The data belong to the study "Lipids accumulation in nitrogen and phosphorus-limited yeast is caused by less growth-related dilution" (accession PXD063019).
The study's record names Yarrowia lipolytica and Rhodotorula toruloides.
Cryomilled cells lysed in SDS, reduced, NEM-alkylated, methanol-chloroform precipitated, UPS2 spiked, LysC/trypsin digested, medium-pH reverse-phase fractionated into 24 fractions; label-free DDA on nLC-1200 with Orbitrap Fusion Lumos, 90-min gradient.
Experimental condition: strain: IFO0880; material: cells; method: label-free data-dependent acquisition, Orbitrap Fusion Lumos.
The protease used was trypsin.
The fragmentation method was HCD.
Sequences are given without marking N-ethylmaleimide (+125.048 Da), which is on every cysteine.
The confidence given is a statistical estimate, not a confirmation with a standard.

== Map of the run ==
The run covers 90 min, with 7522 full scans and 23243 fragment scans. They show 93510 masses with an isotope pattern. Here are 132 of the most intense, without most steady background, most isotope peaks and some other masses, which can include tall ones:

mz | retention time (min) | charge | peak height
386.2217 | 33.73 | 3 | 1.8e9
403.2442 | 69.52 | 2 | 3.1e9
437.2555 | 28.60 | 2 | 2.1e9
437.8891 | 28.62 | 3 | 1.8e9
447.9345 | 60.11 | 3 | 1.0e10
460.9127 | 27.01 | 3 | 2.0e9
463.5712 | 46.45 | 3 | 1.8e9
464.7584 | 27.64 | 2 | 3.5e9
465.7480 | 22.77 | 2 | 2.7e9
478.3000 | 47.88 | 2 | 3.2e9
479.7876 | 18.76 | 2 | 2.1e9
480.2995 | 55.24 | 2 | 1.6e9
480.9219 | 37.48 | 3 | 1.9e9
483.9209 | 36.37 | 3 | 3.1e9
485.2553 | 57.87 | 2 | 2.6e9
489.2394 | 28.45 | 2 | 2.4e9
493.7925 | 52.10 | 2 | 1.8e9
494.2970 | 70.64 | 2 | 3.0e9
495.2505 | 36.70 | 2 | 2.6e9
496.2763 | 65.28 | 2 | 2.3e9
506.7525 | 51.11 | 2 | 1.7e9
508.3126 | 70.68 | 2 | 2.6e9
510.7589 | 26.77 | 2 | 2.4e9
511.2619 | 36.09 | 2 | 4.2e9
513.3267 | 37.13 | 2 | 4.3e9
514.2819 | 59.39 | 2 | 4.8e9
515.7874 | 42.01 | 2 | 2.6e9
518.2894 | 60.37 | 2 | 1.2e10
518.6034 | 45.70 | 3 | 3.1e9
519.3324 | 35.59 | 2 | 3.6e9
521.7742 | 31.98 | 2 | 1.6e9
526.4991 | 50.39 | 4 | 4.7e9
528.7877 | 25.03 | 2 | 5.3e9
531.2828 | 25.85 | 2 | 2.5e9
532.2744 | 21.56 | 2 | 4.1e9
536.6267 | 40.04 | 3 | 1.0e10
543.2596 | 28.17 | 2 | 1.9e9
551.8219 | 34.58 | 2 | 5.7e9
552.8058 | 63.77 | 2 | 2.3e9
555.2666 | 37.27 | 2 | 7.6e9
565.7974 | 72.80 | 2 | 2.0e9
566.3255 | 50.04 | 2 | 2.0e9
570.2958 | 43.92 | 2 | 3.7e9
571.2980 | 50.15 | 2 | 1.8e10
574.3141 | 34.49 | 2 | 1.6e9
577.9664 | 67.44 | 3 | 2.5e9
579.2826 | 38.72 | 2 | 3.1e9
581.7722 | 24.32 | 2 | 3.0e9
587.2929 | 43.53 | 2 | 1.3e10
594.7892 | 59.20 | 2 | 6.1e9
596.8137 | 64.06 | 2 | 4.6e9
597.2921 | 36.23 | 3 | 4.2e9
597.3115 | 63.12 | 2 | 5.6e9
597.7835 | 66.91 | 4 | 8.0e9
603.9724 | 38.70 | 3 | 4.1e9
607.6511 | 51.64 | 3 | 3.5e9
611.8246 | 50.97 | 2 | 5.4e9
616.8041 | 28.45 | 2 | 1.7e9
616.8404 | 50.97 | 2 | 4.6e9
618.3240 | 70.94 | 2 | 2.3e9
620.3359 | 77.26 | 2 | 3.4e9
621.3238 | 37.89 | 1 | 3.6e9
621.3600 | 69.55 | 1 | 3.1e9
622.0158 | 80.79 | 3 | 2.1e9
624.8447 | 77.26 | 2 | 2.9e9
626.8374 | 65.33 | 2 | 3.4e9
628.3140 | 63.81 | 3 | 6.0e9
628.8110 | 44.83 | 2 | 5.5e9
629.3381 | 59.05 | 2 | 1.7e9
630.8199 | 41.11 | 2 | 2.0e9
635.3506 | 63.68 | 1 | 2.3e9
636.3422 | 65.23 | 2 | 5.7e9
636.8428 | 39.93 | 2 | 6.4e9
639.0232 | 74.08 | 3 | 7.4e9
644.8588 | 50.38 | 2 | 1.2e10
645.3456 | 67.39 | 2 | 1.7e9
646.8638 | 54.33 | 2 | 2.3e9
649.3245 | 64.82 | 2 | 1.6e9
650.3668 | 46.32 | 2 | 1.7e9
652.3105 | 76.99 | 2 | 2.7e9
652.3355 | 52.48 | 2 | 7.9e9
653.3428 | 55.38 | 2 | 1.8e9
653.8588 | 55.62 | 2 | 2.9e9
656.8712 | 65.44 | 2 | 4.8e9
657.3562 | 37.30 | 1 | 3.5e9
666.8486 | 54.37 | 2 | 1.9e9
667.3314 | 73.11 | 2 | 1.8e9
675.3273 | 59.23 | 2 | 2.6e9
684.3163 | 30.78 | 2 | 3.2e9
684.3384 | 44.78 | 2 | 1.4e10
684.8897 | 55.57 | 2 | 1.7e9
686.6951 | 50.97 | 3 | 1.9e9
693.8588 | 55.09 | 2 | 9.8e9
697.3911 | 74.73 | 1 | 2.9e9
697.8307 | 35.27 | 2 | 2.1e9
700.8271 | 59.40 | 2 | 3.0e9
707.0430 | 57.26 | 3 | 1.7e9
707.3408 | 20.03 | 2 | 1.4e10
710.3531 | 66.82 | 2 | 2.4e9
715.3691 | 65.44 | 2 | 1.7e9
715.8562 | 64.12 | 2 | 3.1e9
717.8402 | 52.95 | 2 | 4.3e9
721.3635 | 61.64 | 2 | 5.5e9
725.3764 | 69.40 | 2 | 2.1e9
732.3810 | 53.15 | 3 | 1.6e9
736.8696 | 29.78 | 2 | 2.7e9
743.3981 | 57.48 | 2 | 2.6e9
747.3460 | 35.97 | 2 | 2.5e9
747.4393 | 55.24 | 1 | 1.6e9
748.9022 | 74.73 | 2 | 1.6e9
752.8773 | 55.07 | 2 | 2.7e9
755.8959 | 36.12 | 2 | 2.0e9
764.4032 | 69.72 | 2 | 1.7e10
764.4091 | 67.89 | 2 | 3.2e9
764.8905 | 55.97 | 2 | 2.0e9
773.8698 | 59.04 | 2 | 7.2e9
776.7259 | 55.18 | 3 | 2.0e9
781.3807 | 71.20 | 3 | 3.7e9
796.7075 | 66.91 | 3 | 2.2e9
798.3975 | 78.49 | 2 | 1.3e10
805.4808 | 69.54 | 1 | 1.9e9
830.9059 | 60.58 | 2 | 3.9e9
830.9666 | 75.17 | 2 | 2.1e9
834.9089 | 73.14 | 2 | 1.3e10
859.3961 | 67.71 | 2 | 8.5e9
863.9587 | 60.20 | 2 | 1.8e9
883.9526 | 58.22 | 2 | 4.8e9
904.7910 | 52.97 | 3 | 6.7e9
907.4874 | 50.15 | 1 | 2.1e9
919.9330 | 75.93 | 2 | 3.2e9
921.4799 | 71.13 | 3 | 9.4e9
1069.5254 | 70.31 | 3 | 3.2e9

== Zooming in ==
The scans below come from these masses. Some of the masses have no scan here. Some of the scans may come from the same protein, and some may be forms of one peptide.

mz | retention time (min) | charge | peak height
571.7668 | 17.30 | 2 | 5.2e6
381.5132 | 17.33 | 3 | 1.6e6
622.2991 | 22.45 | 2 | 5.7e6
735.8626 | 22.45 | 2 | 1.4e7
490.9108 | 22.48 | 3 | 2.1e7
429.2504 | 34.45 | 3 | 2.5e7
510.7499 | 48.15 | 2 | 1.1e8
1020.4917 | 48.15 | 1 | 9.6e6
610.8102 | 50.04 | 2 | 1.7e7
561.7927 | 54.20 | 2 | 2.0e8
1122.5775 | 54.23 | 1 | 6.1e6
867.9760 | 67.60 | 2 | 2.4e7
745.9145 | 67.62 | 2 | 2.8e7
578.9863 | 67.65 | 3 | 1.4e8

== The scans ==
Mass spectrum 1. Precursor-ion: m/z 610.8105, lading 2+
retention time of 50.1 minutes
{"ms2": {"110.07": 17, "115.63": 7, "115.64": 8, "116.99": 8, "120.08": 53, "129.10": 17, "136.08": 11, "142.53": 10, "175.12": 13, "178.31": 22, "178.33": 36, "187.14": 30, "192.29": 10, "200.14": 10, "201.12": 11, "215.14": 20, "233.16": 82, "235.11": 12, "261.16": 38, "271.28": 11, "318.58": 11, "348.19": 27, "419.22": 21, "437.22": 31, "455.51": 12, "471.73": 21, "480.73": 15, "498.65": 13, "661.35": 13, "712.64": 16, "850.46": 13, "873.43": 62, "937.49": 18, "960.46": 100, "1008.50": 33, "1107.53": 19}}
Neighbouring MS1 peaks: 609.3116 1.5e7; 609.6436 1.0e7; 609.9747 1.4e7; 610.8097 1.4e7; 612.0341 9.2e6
Marked peaks:
imm. F: 120.08
y1-H2O+: 129.10
a2+: 233.16
b2+: 261.16
b3+: 348.19
y4+: 419.22
y8++: 437.22
y9-H2O++: 471.73
y9++: 480.73
y6+: 661.35
b8+: 873.43
b9+: 960.46
y10+: 1107.53
Proposed peptide: IFSPDELASNK - 0.99

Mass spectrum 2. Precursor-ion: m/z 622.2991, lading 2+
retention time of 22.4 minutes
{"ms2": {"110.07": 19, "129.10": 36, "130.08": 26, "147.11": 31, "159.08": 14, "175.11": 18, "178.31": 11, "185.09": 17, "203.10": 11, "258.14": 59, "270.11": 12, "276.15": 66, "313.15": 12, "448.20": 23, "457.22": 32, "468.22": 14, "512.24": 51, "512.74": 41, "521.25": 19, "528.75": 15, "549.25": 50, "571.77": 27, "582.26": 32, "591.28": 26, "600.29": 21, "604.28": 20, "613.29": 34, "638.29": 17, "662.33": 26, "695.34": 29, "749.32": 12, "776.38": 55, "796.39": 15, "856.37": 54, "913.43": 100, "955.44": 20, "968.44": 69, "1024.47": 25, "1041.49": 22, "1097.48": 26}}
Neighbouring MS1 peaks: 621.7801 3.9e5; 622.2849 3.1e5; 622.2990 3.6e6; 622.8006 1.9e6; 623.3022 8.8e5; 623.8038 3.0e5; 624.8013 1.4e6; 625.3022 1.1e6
Marked peaks:
imm. H: 110.07
y1-H2O+: 129.10
y1-NH3+: 130.08
y1+: 147.11
int. TG: 159.08
a2+: 175.11
b2-H2O+: 185.09
b2+: 203.10
y2-H2O+: 258.14
y2+: 276.15
b3-H2O+: 313.15
y4+: 448.20
y8++: 457.22
b4+: 468.22
y9-H2O++: 512.24
y9-NH3++: 512.74
y9++: 521.25
y5+: 549.25
y10++: 571.77
b5+: 582.26
prec-H2O++: 613.29
y6+: 662.33
b6+: 695.34
y7+: 776.38
b7+: 796.39
y8+: 913.43
b9+: 968.44
y9-NH3+: 1024.47
y9+: 1041.49
b10+: 1097.48
Proposed peptide: TTQHNITGDEK - 0.99

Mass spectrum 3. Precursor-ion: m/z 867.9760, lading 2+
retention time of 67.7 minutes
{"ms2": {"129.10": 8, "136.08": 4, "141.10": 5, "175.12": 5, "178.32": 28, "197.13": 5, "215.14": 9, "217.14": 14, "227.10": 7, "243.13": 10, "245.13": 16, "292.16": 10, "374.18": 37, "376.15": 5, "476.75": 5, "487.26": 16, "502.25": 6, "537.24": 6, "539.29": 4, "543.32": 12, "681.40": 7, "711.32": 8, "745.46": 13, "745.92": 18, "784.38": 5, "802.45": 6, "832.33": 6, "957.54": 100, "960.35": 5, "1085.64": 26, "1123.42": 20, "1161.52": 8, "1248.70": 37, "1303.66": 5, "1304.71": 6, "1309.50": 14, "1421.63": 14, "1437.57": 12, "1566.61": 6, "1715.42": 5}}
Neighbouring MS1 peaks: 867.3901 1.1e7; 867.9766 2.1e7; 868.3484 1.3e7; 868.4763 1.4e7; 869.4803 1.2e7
Marked peaks:
imm. Y: 136.08
y1+: 175.12
int. IE-CO: 215.14
a2+: 217.14
int. IE: 243.13
b2+: 245.13
int. YK: 292.16
b3+: 374.18
b4+: 487.26
y10++: 543.32
y12++: 681.40
y7+: 745.46
y13++: 745.92
y14++: 802.45
y9+: 957.54
y10+: 1085.64
y11+: 1248.70
Proposed peptide: MIEIYKPDSLIVGTR - 0.99

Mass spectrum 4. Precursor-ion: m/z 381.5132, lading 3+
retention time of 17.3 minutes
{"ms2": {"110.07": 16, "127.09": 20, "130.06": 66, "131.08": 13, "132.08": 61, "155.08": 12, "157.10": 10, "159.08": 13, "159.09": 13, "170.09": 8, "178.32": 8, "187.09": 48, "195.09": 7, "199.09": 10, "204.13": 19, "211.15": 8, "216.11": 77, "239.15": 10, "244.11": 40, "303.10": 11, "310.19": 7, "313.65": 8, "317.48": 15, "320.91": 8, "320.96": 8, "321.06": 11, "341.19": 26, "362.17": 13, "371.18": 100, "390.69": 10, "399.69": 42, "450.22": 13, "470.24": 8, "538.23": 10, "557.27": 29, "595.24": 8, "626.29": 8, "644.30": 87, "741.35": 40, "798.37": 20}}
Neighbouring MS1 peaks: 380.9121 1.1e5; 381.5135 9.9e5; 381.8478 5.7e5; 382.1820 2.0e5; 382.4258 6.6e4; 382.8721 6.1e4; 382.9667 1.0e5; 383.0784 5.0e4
Marked peaks:
imm. H: 110.07
int. GP-CO: 127.09
int. TG-CO: 131.08
int. GP: 155.08
int. TG: 159.08
imm. W: 159.09
int. HG: 195.09
y2+: 204.13
a2+: 216.11
b2+: 244.11
y6-H2O++: 313.65
y3+: 341.19
y7-H2O++: 362.17
y7++: 371.18
y8-H2O++: 390.69
y8++: 399.69
y9++: 450.22
y4+: 470.24
y5+: 557.27
int. PSSEHG: 595.24
y6-H2O+: 626.29
y6+: 644.30
y7+: 741.35
y8+: 798.37
Proposed peptide: GWTGPSSEHGK - 0.99

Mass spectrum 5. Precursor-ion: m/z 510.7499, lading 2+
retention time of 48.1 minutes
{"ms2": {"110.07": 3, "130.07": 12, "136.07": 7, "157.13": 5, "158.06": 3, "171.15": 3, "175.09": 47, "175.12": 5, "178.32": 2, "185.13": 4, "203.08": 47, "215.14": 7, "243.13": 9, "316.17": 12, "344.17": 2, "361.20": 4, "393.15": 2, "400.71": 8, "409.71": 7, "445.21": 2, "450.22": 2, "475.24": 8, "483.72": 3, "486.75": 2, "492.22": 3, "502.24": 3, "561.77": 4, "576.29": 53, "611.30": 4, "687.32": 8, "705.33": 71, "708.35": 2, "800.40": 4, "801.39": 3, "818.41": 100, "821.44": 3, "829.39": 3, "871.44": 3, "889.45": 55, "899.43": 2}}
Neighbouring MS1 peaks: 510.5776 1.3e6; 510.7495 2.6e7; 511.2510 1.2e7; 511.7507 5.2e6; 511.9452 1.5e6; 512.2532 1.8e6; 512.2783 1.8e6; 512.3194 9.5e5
Marked peaks:
int. AL-CO: 157.13
a2+: 175.09
y1+: 175.12
int. AL: 185.13
b2+: 203.08
int. LE-CO: 215.14
int. LE: 243.13
b3+: 316.17
y2-NH3+: 344.17
y2+: 361.20
y6-H2O++: 400.71
y6++: 409.71
b4+: 445.21
y3+: 475.24
prec-NH3++: 502.24
y4+: 576.29
y5-H2O+: 687.32
y5+: 705.33
y6-H2O+: 800.40
y6-NH3+: 801.39
y6+: 818.41
y7-H2O+: 871.44
y7+: 889.45
Proposed peptide: MALETNWR - 0.99

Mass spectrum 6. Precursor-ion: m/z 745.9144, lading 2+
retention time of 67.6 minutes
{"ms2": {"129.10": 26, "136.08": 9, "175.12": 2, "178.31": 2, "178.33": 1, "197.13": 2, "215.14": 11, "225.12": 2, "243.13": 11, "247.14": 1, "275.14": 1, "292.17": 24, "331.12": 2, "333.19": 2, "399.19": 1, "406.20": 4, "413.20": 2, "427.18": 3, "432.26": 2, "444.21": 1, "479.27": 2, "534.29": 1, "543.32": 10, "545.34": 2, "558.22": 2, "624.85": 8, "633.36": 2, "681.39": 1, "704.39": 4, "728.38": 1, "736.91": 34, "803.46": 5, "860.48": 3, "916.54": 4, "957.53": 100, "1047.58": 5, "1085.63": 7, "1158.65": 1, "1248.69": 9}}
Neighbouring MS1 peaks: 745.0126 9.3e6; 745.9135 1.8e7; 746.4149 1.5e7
Compared with scan 3, the neutral mass is about 244.12 Da lighter. The two peak together, so the shorter may have broken off the longer in the ion source. Recurring here: that scan's y1+, y9+, y10+, y10++, y11+ and y12++. Shifted by that mass: that scan's b4+ to 243.13 (b2+ here).
Marked peaks:
imm. Y: 136.08
y1+: 175.12
a2+: 215.14
b2-H2O+: 225.12
b2+: 243.13
int. YK: 292.17
y3+: 333.19
b3+: 406.20
int. PDSL: 413.20
y4+: 432.26
y9++: 479.27
b4+: 534.29
y10++: 543.32
y5+: 545.34
y11++: 624.85
y12++: 681.39
prec-H2O++: 736.91
y8+: 860.48
y9+: 957.53
y10+: 1085.63
b10+: 1158.65
y11+: 1248.69
Proposed peptide: EIYKPDSLIVGTR - 0.99

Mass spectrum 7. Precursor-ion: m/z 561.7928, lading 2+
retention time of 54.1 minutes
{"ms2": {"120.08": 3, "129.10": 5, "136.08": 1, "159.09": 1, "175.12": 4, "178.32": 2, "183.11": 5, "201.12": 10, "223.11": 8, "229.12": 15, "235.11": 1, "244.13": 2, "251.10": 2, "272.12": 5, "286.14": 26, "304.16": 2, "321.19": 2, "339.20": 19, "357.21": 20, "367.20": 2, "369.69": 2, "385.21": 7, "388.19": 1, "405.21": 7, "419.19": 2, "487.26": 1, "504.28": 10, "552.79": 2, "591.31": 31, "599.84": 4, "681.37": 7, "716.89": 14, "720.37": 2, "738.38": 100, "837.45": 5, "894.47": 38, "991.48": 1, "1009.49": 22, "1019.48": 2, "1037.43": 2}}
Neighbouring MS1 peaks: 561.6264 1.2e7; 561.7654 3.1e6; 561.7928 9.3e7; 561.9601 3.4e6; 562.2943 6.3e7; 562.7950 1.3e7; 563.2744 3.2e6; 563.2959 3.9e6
Marked peaks:
imm. F: 120.08
y1+: 175.12
a2+: 201.12
b2+: 229.12
int. FS: 235.11
int. DGV: 272.12
b3+: 286.14
y2+: 304.16
a4+: 357.21
b4-H2O+: 367.20
y6++: 369.69
b4+: 385.21
y3-NH3+: 388.19
y3+: 405.21
int. DGVF: 419.19
y4-NH3+: 487.26
y4+: 504.28
prec-H2O++: 552.79
y5+: 591.31
y6-H2O+: 720.37
y6+: 738.38
y7+: 837.45
y8+: 894.47
y9-H2O+: 991.48
y9+: 1009.49
Proposed peptide: LDGVFSVTER - 0.99

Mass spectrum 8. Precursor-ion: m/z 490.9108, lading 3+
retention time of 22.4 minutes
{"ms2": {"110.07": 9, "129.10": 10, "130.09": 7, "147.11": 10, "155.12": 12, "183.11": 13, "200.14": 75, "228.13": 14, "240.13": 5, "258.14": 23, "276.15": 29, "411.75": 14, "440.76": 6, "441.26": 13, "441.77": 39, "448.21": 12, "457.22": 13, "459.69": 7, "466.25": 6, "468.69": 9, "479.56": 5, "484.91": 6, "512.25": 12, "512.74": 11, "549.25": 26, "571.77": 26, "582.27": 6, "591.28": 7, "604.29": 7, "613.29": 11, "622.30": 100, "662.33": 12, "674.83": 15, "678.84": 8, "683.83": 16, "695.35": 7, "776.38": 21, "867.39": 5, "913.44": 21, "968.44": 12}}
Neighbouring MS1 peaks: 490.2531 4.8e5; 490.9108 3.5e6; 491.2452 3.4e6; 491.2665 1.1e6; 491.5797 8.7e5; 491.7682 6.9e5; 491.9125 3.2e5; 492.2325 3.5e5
Compared with scan 2, the neutral mass is about 227.13 Da heavier. The two peak together, so the shorter may have broken off the longer in the ion source. The peaks in common include scan 2's y2+, y4+, y5+, y6+, y7+, y8+, y8++ and y10++. Shifted by that mass: that scan's b4+ to 695.35 (b6+ here).
Marked peaks:
imm. H: 110.07
y1-H2O+: 129.10
y1-NH3+: 130.09
y1+: 147.11
a2+: 200.14
b2+: 228.13
y2-H2O+: 258.14
y2+: 276.15
y4+: 448.21
y8++: 457.22
prec-H2O+++: 484.91
y9-H2O++: 512.25
y9-NH3++: 512.74
y5+: 549.25
y10++: 571.77
y11-H2O++: 613.29
y11++: 622.30
y6+: 662.33
y12++: 678.84
b6+: 695.35
y7+: 776.38
y8+: 913.44
Proposed peptide: NLTTQHNITGDEK - 0.99

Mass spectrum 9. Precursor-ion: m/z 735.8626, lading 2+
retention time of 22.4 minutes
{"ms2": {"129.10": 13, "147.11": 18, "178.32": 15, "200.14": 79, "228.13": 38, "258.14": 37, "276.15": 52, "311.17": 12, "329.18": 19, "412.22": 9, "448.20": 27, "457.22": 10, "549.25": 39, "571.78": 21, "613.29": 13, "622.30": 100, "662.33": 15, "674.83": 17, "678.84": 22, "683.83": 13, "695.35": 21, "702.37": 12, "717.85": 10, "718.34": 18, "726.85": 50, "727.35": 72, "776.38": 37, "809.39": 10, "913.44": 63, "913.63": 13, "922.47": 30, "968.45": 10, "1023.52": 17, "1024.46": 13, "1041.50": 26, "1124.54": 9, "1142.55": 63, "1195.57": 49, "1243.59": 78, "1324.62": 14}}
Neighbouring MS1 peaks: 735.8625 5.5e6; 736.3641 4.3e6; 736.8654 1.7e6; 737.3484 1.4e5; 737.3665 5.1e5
Same neutral mass as scan 8, in a different charge state and at about the same time. Recurring here: that scan's y5+, y6+, y7+, y8+, y8++, y10++, y11++ and y12++.
Marked peaks:
y1-H2O+: 129.10
y1+: 147.11
a2+: 200.14
b2+: 228.13
y2-H2O+: 258.14
y2+: 276.15
b3-H2O+: 311.17
b3+: 329.18
b4-H2O+: 412.22
y4+: 448.20
y8++: 457.22
y5+: 549.25
y10++: 571.78
y11-H2O++: 613.29
y11++: 622.30
y6+: 662.33
y12++: 678.84
b6+: 695.35
prec-H2O++: 726.85
prec-NH3++: 727.35
y7+: 776.38
b7+: 809.39
y8+: 913.44
b8+: 922.47
b9+: 1023.52
y9-NH3+: 1024.46
y9+: 1041.50
y10-H2O+: 1124.54
y10+: 1142.55
b11+: 1195.57
y11+: 1243.59
b12+: 1324.62
Proposed peptide: NLTTQHNITGDEK - 0.99

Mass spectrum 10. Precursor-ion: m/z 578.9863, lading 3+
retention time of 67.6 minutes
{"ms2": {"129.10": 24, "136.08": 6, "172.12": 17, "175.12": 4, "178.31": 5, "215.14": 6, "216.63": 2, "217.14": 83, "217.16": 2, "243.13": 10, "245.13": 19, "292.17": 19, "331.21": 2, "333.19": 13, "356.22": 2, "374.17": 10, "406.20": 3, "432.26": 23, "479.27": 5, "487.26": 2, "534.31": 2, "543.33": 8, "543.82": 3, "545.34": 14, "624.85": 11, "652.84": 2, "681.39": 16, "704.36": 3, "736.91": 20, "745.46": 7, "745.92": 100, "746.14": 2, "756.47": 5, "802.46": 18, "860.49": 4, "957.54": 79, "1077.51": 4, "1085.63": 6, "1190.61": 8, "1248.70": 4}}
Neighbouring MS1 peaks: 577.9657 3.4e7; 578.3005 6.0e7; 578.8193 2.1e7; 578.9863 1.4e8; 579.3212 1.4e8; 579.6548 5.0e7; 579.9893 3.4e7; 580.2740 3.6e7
The same neutral mass as scan 3, in a different charge state and at about the same time. The peaks in common include scan 3's y7+, y9+, y10+, y10++, y11+, y12++, y13++ and y14++.
Marked peaks:
imm. Y: 136.08
y1+: 175.12
int. IE-CO: 215.14
y4++: 216.63
a2+: 217.14
int. IE: 243.13
b2+: 245.13
int. YK: 292.17
y3+: 333.19
int. IEI: 356.22
b3+: 374.17
int. EIY: 406.20
y4+: 432.26
y9++: 479.27
b4+: 487.26
y10++: 543.33
y5+: 545.34
y11++: 624.85
y12++: 681.39
y13-H2O++: 736.91
y7+: 745.46
y13++: 745.92
y14++: 802.46
y8+: 860.49
y9+: 957.54
y10+: 1085.63
b10+: 1190.61
y11+: 1248.70
Proposed peptide: MIEIYKPDSLIVGTR - 0.99

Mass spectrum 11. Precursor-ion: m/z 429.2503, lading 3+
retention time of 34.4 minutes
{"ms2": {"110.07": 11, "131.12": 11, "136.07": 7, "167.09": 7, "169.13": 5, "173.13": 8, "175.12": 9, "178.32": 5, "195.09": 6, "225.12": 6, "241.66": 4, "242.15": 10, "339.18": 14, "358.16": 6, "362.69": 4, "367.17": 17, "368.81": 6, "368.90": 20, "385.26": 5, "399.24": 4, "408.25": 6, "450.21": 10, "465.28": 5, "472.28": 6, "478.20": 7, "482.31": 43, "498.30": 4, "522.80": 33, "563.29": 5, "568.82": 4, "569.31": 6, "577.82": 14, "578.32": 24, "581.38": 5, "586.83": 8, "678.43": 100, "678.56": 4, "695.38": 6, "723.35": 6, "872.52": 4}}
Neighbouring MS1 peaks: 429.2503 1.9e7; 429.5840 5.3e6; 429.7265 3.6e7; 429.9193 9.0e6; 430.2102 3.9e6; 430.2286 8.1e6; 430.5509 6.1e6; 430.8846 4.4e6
Marked peaks:
imm. H: 110.07
int. GH-CO: 167.09
y1+: 175.12
int. GH: 195.09
b2-NH3+: 225.12
y4++: 241.66
b2+: 242.15
int. TAGH: 367.17
y3+: 385.26
y7++: 408.25
y4-NH3+: 465.28
y9++: 472.28
y4+: 482.31
y10++: 522.80
y11-H2O++: 577.82
y11-NH3++: 578.32
y5+: 581.38
y11++: 586.83
y6+: 678.43
y8+: 872.52
Proposed peptide: IQTAGHPVPPLR - 0.99

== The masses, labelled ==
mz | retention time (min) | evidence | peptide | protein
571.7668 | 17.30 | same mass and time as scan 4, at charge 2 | GWTGPSSEHGK | BY PROTMAP: gi|647398297|emb|CDR42071.1| RHTO0S06e09450g1_1 [Rhodosporidium toruloides] (A0A0K3CBI4)
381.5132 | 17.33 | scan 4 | GWTGPSSEHGK | BY PROTMAP: gi|647398297|emb|CDR42071.1| RHTO0S06e09450g1_1 [Rhodosporidium toruloides] (A0A0K3CBI4)
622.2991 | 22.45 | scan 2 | TTQHNITGDEK | BY PROTMAP: gi|647398297|emb|CDR42071.1| RHTO0S06e09450g1_1 [Rhodosporidium toruloides] (A0A0K3CBI4)
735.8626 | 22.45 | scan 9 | NLTTQHNITGDEK | BY PROTMAP: gi|647398297|emb|CDR42071.1| RHTO0S06e09450g1_1 [Rhodosporidium toruloides] (A0A0K3CBI4)
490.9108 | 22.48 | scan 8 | NLTTQHNITGDEK | BY PROTMAP: gi|647398297|emb|CDR42071.1| RHTO0S06e09450g1_1 [Rhodosporidium toruloides] (A0A0K3CBI4)
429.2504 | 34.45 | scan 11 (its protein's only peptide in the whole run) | IQTAGHPVPPLR | BY PROTMAP: gi|342321011|gb|EGU12949.1| SNc domain-containing protein [Rhodotorula glutinis ATCC 204091] (A0A0K3CDT7) (rests on one peptide)
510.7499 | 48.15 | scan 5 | MALETNWR | BY PROTMAP: gi|647398297|emb|CDR42071.1| RHTO0S06e09450g1_1 [Rhodosporidium toruloides] (A0A0K3CBI4)
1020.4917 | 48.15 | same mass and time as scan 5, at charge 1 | MALETNWR | BY PROTMAP: gi|647398297|emb|CDR42071.1| RHTO0S06e09450g1_1 [Rhodosporidium toruloides] (A0A0K3CBI4)
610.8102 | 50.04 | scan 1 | IFSPDELASNK | BY PROTMAP: gi|647398297|emb|CDR42071.1| RHTO0S06e09450g1_1 [Rhodosporidium toruloides] (A0A0K3CBI4)
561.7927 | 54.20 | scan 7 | LDGVFSVTER | BY PROTMAP: gi|647398297|emb|CDR42071.1| RHTO0S06e09450g1_1 [Rhodosporidium toruloides] (A0A0K3CBI4)
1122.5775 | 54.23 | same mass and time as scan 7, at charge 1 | LDGVFSVTER | BY PROTMAP: gi|647398297|emb|CDR42071.1| RHTO0S06e09450g1_1 [Rhodosporidium toruloides] (A0A0K3CBI4)
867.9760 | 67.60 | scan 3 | MIEIYKPDSLIVGTR | BY PROTMAP: gi|472585459|gb|EMS23013.1| Usp (Universal stress protein) family protein [Rhodosporidium toruloides NP11] gi|647399427|emb|CDR44189.1| RHTO0S09e01024g1_1 [Rhodosporidium toruloides] (A0A0K3CMM8)
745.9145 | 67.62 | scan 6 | EIYKPDSLIVGTR | BY PROTMAP: gi|472585459|gb|EMS23013.1| Usp (Universal stress protein) family protein [Rhodosporidium toruloides NP11] gi|647399427|emb|CDR44189.1| RHTO0S09e01024g1_1 [Rhodosporidium toruloides] (A0A0K3CMM8)
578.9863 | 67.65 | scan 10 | MIEIYKPDSLIVGTR | BY PROTMAP: gi|472585459|gb|EMS23013.1| Usp (Universal stress protein) family protein [Rhodosporidium toruloides NP11] gi|647399427|emb|CDR44189.1| RHTO0S09e01024g1_1 [Rhodosporidium toruloides] (A0A0K3CMM8)

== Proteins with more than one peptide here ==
- Scans 1, 2, 4, 5, 7, 8 and 9: 6 peptides of BY PROTMAP: gi|647398297|emb|CDR42071.1| RHTO0S06e09450g1_1 [Rhodosporidium toruloides] (FGENESH: predicted gene_3.560, A0A0K3CBI4). These scans cover residues 341-351, 471-491, 554-561 and 806-818 of its 866 residues.
- Scans 3, 6 and 10: 2 peptides of BY PROTMAP: gi|472585459|gb|EMS23013.1| Usp (Universal stress protein) family protein [Rhodosporidium toruloides NP11] gi|647399427|emb|CDR44189.1| RHTO0S09e01024g1_1 [Rhodosporidium toruloides] (FGENESH: predicted gene_11.294, A0A0K3CMM8). These scans cover residues 244-258 of its 428 residues.